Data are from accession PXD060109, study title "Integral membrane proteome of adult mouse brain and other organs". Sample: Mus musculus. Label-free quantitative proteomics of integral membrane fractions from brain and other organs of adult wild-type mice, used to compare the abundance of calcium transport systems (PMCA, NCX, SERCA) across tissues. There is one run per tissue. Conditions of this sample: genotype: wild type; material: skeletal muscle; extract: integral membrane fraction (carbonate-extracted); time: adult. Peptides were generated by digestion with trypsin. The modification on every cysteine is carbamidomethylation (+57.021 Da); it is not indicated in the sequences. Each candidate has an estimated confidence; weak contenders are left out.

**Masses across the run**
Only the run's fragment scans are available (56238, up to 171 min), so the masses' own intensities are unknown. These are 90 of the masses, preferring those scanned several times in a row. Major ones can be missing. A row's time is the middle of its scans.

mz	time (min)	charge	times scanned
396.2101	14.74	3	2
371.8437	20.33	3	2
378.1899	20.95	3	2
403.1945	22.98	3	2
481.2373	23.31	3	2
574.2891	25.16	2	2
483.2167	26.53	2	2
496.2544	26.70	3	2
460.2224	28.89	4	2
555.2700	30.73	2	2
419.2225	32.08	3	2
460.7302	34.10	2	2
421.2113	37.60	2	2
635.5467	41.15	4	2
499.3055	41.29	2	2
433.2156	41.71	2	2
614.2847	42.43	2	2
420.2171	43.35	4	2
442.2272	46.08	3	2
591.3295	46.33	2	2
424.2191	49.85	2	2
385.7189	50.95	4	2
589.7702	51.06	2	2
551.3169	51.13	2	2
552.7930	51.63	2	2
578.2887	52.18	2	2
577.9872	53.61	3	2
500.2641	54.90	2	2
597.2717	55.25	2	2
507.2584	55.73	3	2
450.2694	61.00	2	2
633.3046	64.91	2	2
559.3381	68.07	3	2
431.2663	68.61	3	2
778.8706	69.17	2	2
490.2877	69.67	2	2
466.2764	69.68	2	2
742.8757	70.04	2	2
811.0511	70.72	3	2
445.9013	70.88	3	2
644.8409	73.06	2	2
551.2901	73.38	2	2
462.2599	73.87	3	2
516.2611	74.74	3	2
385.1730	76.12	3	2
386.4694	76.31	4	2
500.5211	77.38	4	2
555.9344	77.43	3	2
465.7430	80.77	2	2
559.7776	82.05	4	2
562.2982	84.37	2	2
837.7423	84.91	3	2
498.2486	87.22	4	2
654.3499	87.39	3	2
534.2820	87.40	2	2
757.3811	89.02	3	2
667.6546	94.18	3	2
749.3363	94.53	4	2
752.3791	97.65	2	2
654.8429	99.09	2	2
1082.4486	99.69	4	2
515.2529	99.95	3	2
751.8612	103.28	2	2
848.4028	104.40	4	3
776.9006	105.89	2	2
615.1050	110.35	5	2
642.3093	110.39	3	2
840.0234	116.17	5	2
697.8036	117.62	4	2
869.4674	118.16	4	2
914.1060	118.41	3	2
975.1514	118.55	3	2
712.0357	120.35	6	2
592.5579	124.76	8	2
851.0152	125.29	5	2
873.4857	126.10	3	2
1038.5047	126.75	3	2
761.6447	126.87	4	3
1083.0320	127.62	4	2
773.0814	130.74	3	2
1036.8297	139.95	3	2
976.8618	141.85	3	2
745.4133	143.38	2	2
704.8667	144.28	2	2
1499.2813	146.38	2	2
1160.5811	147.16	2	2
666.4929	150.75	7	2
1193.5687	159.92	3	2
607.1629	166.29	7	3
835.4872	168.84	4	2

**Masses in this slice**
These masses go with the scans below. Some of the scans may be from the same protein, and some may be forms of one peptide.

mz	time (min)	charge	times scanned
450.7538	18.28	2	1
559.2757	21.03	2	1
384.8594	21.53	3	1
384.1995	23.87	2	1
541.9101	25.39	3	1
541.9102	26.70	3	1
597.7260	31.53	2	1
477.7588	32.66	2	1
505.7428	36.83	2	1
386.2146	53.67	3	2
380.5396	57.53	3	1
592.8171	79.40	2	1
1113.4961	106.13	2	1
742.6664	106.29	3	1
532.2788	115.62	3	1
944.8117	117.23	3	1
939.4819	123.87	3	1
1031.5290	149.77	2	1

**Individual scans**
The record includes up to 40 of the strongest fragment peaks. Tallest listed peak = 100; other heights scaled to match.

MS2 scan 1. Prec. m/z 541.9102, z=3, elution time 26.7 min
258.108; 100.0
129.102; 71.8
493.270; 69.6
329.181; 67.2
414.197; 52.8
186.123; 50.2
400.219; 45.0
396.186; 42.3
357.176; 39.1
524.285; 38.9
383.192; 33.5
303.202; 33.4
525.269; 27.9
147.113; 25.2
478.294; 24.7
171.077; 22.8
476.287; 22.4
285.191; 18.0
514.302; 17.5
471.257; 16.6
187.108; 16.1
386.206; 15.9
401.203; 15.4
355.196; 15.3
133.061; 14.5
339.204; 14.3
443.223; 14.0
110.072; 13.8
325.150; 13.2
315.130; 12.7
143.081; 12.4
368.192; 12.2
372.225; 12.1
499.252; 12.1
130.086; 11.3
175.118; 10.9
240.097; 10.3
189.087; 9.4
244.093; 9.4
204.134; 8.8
First choice: DQQEQVKEDM[Oxidation]ETK (60%)
Fragment annotation:
  147.113 y1
  244.093 b2
  129.102 y1-H2O
  130.086 y1-NH3

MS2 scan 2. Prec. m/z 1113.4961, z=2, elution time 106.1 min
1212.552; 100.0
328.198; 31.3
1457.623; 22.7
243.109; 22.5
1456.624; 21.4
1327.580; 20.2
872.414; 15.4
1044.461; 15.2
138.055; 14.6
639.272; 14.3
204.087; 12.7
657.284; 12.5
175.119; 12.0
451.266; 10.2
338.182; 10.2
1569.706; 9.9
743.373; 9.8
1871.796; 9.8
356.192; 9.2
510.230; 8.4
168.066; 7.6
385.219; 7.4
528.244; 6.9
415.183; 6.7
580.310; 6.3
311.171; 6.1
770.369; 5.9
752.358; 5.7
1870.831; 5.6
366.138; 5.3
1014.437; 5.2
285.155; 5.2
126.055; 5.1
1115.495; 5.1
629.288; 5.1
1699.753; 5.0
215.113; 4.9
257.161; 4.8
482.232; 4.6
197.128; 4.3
First choice: AGGGIGDEIEDPAGDEYELYR (50%); alternatively AGGGIGDEIEDPAGDEYEIYR (50%)
Fragment annotation for the leading candidate:
  175.119 y1
  338.182 y2
  451.266 y3
  580.310 y4
  743.373 y5
  872.414 y6
  1044.461 y8
  1115.495 y9
  1212.552 y10
  1327.580 y11
  1456.624 y12
  1569.706 y13
  243.109 b4
  356.192 b5
  528.244 b7
  657.284 b8
  770.369 b9
  1014.437 b11
  510.230 b7-H2O
  639.272 b8-H2O
  752.358 b9-H2O
  215.113 a4
  328.198 a5
  629.288 a8
  285.155 GGGI internal
  415.183 IGDE internal
  1457.623 y12+i

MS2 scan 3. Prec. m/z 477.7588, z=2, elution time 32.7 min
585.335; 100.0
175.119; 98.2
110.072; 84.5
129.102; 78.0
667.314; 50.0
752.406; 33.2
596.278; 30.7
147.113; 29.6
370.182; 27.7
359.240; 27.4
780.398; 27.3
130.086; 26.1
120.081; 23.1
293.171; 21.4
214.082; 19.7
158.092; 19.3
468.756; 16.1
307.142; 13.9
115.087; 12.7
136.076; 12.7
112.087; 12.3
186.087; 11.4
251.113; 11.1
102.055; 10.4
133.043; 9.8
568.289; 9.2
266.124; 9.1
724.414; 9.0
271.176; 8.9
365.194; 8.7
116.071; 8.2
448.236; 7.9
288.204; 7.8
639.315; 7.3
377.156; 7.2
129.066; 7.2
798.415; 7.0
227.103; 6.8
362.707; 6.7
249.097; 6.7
First choice: [Formyl]-GQRPEAIR (85%)
Fragment annotation:
  175.119 y1
  288.204 y2
  359.240 y3
  585.335 y5
  293.171 y5^2
  214.082 b2
  370.182 b3
  596.278 b5
  667.314 b6
  780.398 b7
  158.092 y1-NH3
  271.176 y2-NH3
  724.414 y6-NH3
  362.707 y6-NH3^2
  186.087 a2
  752.406 a7
  468.756 prec-H2O^2
  227.103 PE internal
  102.055 imm. E
  112.087 imm. R-NH3

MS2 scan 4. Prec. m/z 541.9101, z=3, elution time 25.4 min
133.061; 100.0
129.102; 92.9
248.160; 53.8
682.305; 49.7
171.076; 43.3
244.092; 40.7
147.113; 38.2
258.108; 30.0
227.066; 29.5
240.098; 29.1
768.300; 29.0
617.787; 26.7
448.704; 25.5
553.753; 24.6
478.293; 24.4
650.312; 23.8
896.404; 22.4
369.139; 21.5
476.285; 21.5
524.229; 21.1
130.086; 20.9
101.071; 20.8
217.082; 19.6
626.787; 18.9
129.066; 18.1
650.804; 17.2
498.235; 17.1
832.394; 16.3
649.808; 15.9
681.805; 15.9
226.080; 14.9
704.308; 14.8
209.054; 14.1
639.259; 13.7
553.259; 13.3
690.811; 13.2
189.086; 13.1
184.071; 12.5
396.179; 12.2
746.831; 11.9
First choice: DQQEQVKEDM[Oxidation]ETK (99%)
Fragment annotation:
  147.113 y1
  248.160 y2
  524.229 y4
  639.259 y5
  768.300 y6
  896.404 y7
  448.704 y7^2
  498.235 y8^2
  626.787 y10^2
  690.811 y11^2
  244.092 b2
  129.102 y1-H2O
  130.086 y1-NH3
  704.308 y6-CH4SO
  553.259 y9-H2O^2
  553.753 y9-NH3^2
  617.787 y10-H2O^2
  681.805 y11-H2O^2
  682.305 y11-NH3^2
  226.080 b2-H2O
  227.066 b2-NH3
  240.098 QE-H2O internal
  258.108 QE internal
  101.071 imm. Q

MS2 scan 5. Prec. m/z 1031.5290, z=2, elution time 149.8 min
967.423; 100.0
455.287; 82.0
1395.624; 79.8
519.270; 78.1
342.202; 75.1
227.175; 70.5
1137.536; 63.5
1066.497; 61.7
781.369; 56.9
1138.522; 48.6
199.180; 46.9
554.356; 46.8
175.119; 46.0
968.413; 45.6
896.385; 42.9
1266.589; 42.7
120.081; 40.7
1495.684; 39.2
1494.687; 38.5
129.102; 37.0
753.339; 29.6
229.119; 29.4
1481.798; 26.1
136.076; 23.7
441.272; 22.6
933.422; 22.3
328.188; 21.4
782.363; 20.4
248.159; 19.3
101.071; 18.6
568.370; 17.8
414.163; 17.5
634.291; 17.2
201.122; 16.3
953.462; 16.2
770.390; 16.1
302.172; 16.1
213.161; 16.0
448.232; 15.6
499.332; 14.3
First choice: ILLDLVEEAVADFDACIR (98%)
Fragment annotation:
  175.119 y1
  448.232 y3
  519.270 y4
  634.291 y5
  781.369 y6
  896.385 y7
  967.423 y8
  1066.497 y9
  1137.536 y10
  1266.589 y11
  1395.624 y12
  1494.687 y13
  227.175 b2
  455.287 b4
  568.370 b5
  199.180 a2
  201.122 LD-CO internal
  213.161 LV internal
  229.119 LD internal
  328.188 DLV internal
  342.202 LLD internal
  441.272 LDLV internal
  120.081 imm. F
  1495.684 y13+i

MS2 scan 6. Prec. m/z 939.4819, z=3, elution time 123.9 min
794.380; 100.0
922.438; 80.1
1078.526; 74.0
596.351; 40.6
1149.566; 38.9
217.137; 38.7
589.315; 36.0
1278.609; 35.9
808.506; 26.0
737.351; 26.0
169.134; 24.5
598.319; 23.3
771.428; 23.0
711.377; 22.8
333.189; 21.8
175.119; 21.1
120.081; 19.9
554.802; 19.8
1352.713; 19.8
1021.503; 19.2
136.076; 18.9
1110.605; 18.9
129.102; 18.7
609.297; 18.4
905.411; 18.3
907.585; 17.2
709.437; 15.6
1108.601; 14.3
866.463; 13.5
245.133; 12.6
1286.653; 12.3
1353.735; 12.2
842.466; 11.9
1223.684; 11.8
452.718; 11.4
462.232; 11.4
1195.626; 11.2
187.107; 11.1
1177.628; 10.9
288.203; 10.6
First choice: LMPLLRQEELESVEAGVQGGAFEGTR (99%)
Fragment annotation:
  175.119 y1
  333.189 y3
  462.232 y4
  609.297 y5
  737.351 y7
  794.380 y8
  922.438 y9
  1021.503 y10
  1078.526 y11
  1149.566 y12
  1278.609 y13
  1286.653 y24^2
  245.133 b2
  1110.605 b9
  1223.684 b10
  1352.713 b11
  905.411 y9-NH3
  452.718 y9-H2O^2
  711.377 b12-H2O^2
  217.137 a2
  187.107 SV internal
  120.081 imm. F

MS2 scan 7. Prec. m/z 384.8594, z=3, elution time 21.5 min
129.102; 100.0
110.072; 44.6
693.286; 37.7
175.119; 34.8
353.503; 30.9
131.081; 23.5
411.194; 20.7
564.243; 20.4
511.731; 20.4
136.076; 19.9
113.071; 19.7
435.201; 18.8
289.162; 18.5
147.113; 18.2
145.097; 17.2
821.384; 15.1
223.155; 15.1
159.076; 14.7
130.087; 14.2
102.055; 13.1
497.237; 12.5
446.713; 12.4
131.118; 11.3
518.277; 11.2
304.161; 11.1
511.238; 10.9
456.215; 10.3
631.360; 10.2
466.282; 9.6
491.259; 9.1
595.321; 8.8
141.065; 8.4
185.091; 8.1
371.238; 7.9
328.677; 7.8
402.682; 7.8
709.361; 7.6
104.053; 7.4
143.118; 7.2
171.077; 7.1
First choice: LQSDNEYRK (99%)
Fragment annotation:
  147.113 y1
  466.282 y3
  595.321 y4
  709.361 y5
  456.215 y7^2
  129.102 y1-H2O
  130.087 y1-NH3
  289.162 y4-H2O^2
  511.238 y8-H2O^2
  511.731 y8-NH3^2
  102.055 imm. E
  136.076 imm. Y

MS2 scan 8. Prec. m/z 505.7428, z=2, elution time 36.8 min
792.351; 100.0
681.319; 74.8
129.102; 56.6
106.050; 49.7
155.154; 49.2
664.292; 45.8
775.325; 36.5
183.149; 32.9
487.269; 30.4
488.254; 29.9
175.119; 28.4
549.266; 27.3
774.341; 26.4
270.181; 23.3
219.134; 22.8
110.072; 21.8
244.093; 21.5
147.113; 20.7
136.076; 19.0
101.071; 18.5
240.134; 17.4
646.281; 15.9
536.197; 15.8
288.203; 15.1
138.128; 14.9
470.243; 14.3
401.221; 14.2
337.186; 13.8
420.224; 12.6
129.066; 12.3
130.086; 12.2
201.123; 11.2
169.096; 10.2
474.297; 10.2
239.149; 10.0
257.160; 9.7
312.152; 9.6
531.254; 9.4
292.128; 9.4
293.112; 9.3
First choice: KQYEDQLS (99%)
Fragment annotation:
  106.050 y1
  219.134 y2
  257.160 b2
  420.224 b3
  549.266 b4
  664.292 b5
  792.351 b6
  201.123 y2-H2O
  239.149 b2-H2O
  240.134 b2-NH3
  531.254 b4-H2O
  646.281 b5-H2O
  774.341 b6-H2O
  775.325 b6-NH3
  244.093 DQ internal
  292.128 QY internal
  293.112 YE internal
  536.197 QYED internal
  101.071 imm. Q
  136.076 imm. Y

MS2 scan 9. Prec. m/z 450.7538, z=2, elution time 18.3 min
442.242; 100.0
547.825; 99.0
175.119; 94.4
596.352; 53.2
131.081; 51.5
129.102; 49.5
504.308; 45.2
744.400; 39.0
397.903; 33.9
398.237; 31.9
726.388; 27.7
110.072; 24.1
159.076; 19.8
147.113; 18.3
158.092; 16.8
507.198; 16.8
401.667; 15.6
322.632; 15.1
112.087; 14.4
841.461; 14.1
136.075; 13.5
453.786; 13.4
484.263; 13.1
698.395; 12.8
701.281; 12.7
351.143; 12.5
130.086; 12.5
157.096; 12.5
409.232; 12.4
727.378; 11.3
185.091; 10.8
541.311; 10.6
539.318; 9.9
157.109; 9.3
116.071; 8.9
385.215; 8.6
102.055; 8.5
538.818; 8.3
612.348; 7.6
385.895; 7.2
First choice: RAAELANR (95%)
Fragment annotation:
  175.119 y1
  744.400 y7
  541.311 b5
  612.348 b6
  726.388 b7
  157.109 y1-H2O
  158.092 y1-NH3
  727.378 y7-NH3
  698.395 a7
  442.242 prec-NH3^2
  102.055 imm. E
  112.087 imm. R-NH3

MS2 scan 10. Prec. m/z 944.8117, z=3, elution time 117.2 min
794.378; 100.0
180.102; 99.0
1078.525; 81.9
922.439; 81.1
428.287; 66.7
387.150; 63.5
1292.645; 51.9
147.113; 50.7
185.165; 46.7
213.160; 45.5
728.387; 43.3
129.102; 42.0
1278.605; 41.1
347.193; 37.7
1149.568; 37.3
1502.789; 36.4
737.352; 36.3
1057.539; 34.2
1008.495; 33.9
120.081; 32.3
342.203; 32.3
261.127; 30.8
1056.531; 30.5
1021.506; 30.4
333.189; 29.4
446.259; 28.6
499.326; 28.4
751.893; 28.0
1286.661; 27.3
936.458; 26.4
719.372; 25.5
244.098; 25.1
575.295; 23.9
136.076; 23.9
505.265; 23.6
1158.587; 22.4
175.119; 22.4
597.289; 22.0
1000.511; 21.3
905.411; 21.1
Compared with scan 6, the neutral mass is about 15.99 Da heavier. Recurring here: that scan's y7, y8, y9, y10, y11, y12, y13 and y24^2. Shifted by that mass: that scan's b2 to 261.127.
First choice: LM[Oxidation]PLLRQEELESVEAGVQGGAFEGTR (90%)
Fragment annotation:
  175.119 y1
  333.189 y3
  737.352 y7
  794.378 y8
  922.439 y9
  1021.506 y10
  1078.525 y11
  1149.568 y12
  575.295 y12^2
  1278.605 y13
  1286.661 y24^2
  261.127 b2
  728.387 b12^2
  905.411 y9-NH3
  719.372 b12-H2O^2
  387.150 QEE internal
  120.081 imm. F
Another precursor seems to contribute: IVEYLQSYDEITAM[Oxidation]TGDGVNDAPALK (3+, m/z 943.79): y1 147.113, b2 213.160, b3 342.203, y4 428.287, y5 499.326, b4 505.265, y11 1056.531

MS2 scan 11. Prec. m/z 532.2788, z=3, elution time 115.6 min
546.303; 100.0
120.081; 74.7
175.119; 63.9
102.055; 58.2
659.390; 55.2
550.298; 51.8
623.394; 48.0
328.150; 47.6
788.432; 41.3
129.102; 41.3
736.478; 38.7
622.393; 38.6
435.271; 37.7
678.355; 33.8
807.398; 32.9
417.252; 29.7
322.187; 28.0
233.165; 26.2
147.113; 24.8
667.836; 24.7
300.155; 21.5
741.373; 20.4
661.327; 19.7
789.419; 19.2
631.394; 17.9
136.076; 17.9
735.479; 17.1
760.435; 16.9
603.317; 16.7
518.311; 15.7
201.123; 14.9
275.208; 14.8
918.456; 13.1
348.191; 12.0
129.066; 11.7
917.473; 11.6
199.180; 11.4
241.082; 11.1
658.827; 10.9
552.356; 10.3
First choice: RLFELEEQDLFR (99%)
Fragment annotation:
  175.119 y1
  322.187 y2
  435.271 y3
  550.298 y4
  678.355 y5
  807.398 y6
  546.303 b4
  659.390 b5
  788.432 b6
  917.473 b7
  661.327 y5-NH3
  518.311 a4
  631.394 a5
  760.435 a6
  102.055 imm. E
  120.081 imm. F

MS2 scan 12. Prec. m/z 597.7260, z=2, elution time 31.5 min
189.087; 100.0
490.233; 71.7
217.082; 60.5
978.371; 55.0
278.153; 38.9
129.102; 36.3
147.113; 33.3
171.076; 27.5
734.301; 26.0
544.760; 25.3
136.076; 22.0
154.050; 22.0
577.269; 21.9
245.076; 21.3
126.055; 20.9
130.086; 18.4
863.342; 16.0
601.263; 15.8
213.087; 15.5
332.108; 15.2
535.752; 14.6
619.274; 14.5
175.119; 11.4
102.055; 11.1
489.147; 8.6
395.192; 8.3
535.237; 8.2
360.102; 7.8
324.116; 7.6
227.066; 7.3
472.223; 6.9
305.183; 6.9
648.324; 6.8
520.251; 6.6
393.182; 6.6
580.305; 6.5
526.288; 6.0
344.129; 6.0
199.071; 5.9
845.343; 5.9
First choice: SEDEDEPDMK (99%)
Fragment annotation:
  147.113 y1
  278.153 y2
  393.182 y3
  490.233 y4
  619.274 y5
  734.301 y6
  863.342 y7
  978.371 y8
  217.082 b2
  332.108 b3
  129.102 y1-H2O
  130.086 y1-NH3
  472.223 y4-H2O
  601.263 y5-H2O
  199.071 b2-H2O
  189.087 a2
  213.087 PD internal
  227.066 ED-H2O internal
  245.076 ED internal
  344.129 PDM internal
  360.102 DED internal
  489.147 EDED internal
  102.055 imm. E

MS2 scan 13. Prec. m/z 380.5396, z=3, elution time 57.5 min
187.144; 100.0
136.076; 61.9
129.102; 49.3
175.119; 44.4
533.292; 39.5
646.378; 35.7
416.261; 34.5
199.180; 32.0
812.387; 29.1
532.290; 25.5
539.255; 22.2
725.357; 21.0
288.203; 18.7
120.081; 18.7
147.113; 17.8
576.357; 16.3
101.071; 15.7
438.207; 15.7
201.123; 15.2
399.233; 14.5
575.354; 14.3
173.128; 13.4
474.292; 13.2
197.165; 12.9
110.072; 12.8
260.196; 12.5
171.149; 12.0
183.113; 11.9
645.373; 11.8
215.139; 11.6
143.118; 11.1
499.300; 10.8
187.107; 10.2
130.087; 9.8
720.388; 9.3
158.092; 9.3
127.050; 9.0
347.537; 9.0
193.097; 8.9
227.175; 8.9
First choice: TILSSVTHN[Ammonia-loss]GK (65%)
Fragment annotation:
  147.113 y1
  438.207 y4
  539.255 y5
  725.357 y7
  812.387 y8
  215.139 b2
  129.102 y1-H2O
  130.087 y1-NH3
  187.107 y2-NH3
  187.144 a2
  110.072 imm. H

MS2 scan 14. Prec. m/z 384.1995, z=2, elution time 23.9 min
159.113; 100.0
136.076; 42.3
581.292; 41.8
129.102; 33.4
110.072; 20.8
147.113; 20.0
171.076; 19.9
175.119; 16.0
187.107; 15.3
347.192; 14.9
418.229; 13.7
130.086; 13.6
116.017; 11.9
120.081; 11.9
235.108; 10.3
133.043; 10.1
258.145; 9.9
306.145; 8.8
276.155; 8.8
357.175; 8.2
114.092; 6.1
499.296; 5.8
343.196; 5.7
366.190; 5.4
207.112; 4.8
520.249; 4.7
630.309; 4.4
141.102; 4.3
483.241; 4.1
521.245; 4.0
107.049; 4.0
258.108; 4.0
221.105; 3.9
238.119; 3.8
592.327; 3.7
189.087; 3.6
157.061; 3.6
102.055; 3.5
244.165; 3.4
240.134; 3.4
First choice: SVYAAEK (99%)
Fragment annotation:
  147.113 y1
  276.155 y2
  347.192 y3
  418.229 y4
  581.292 y5
  187.107 b2
  129.102 y1-H2O
  130.086 y1-NH3
  258.145 y2-H2O
  159.113 a2
  207.112 YA-CO internal
  235.108 YA internal
  306.145 YAA internal
  102.055 imm. E
  136.076 imm. Y

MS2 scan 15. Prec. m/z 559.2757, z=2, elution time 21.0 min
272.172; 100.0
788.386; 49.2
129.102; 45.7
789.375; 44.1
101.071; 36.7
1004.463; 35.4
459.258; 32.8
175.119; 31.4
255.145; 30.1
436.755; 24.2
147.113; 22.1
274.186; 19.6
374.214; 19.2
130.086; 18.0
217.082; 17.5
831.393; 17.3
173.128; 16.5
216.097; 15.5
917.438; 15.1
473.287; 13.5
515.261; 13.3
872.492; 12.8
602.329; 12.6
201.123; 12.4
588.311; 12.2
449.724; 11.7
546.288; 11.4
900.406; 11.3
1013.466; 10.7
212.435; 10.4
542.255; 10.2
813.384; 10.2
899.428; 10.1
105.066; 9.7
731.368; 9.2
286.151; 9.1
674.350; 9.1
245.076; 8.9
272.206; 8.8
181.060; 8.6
First choice: ISQDQSPTNK (99%)
Fragment annotation:
  147.113 y1
  459.258 y4
  546.288 y5
  674.350 y6
  789.375 y7
  917.438 y8
  1004.463 y9
  201.123 b2
  129.102 y1-H2O
  130.086 y1-NH3
  899.428 y8-H2O
  900.406 y8-NH3
  173.128 a2
  101.071 imm. Q
Another precursor seems to contribute: NSQGEEVAQR (2+, m/z 559.26): y1 175.119, y3 374.214, y4 473.287, y5 602.329, y6 731.368, y7 788.386

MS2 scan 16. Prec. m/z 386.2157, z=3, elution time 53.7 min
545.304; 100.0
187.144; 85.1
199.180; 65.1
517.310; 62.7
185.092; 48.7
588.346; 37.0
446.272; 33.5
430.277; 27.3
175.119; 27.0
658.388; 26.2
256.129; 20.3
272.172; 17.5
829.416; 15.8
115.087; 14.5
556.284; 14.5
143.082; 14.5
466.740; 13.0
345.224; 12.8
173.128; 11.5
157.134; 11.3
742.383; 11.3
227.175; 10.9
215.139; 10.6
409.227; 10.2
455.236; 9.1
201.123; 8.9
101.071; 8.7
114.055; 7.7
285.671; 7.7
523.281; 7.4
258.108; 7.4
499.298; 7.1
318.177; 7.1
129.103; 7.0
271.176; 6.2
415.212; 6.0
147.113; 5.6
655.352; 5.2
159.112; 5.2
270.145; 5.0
First choice: TILSSVTHNGK (99%)
Fragment annotation:
  147.113 y1
  318.177 y3
  455.236 y4
  556.284 y5
  655.352 y6
  742.383 y7
  829.416 y8
  415.212 y8^2
  215.139 b2
  129.103 y1-H2O
  187.144 a2

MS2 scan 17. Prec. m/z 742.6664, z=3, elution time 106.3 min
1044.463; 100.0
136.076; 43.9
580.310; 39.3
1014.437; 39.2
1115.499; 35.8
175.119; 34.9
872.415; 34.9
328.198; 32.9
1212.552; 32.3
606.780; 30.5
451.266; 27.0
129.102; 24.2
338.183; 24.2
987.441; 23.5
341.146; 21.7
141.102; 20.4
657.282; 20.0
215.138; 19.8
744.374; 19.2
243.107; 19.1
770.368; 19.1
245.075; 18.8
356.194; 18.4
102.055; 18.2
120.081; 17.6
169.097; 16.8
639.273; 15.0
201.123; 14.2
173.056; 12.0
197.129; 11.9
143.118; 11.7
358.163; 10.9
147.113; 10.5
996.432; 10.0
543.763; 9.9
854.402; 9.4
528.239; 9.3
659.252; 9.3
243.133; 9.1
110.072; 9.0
First choice: AGGGIGDEIEDPAGDEYELYR (50%); alternatively AGGGIGDEIEDPAGDEYEIYR (50%)
Fragment annotation for the leading candidate:
  175.119 y1
  338.183 y2
  451.266 y3
  580.310 y4
  872.415 y6
  987.441 y7
  1044.463 y8
  1115.499 y9
  1212.552 y10
  606.780 y10^2
  243.107 b4
  356.194 b5
  528.239 b7
  657.282 b8
  770.368 b9
  1014.437 b11
  854.402 y6-H2O
  639.273 b8-H2O
  996.432 b11-H2O
  328.198 a5
  141.102 PA-CO internal
  169.097 PA internal
  173.056 GD internal
  215.138 EI-CO internal
  243.133 EI internal
  245.075 DE internal
  341.146 DPAG internal
  358.163 DEI internal
  102.055 imm. E
  136.076 imm. Y

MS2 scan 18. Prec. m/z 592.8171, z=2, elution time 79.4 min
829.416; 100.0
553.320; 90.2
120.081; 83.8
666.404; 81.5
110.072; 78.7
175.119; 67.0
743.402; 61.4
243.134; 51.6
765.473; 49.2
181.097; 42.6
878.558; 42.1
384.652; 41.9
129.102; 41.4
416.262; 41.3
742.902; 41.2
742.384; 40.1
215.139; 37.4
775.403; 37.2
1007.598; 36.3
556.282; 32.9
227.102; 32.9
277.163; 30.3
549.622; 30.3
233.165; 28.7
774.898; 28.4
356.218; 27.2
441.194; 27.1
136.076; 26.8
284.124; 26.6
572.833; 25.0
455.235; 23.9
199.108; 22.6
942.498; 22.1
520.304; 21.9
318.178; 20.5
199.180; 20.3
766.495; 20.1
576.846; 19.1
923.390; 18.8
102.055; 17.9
First choice: [Formyl]-TILSSVTHNGK (35%); alternatively T[Formyl]ILSSVTHNGK (35%)
Fragment annotation for the leading candidate:
  318.178 y3
  455.235 y4
  556.282 y5
  742.384 y7
  829.416 y8
  942.498 y9
  243.134 b2
  356.218 b3
  129.102 y1-H2O
  102.055 a1
  215.139 a2
  110.072 imm. H

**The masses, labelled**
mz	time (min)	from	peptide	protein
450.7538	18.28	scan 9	RAAELANR	Nrap
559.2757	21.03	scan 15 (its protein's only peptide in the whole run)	ISQDQSPTNK	Gprc5c (rests on one peptide)
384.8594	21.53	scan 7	LQSDNEYRK	Nrap
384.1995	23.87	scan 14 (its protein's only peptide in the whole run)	SVYAAEK	Csrp2 (or a close relative) (rests on one peptide)
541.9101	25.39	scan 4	DQQEQVKEDM[Oxidation]ETK	Ryr1 (or a close relative)
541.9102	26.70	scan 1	DQQEQVKEDM[Oxidation]ETK (uncertain)	Ryr1 (or a close relative), if the peptide is right
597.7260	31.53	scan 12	SEDEDEPDMK	Ryr1
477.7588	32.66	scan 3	[Formyl]-GQRPEAIR	Ehd2
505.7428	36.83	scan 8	KQYEDQLS	Ryr1
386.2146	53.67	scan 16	TILSSVTHNGK	Ryr1 (or a close relative)
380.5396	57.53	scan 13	TILSSVTHN[Ammonia-loss]GK (uncertain)	Ryr1 (or a close relative), if the peptide is right
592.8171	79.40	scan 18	[Formyl]-TILSSVTHNGK (only a guess)	Ryr1 (or a close relative), if the peptide is right
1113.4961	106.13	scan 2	AGGGIGDEIEDPAGDEYELYR (I or L uncertain)	Ryr1 (or a close relative)
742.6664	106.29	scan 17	AGGGIGDEIEDPAGDEYELYR (I or L uncertain)	Ryr1 (or a close relative)
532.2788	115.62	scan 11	RLFELEEQDLFR	Ehd2
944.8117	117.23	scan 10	LM[Oxidation]PLLRQEELESVEAGVQGGAFEGTR	Ehd2
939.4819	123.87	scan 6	LMPLLRQEELESVEAGVQGGAFEGTR	Ehd2
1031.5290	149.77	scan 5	ILLDLVEEAVADFDACIR	Tomm70

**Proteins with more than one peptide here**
- Scans 2, 4, 8, 12, 16 and 17: 5 peptides of Ryanodine receptor 1 (Ryr1, E9PZQ0). These scans cover residues 4823-4833, 4864-4873, 4891-4911, 4943-4955 and 5028-5035 of its 5035 residues. 3 of the peptides could also come from a close relative. Scans 1, 13 and 18 may belong here too.
- Scans 3, 6, 10 and 11: 3 peptides of EH domain-containing protein 2 (Ehd2, Q8BH64). These scans cover residues 12-19, 269-280 and 393-418 of its 543 residues.
- Scans 7 and 9: 2 peptides of Nebulin-related-anchoring protein (Nrap, Q80XB4). These scans cover residues 1580-1588 and 1677-1684 of its 1728 residues.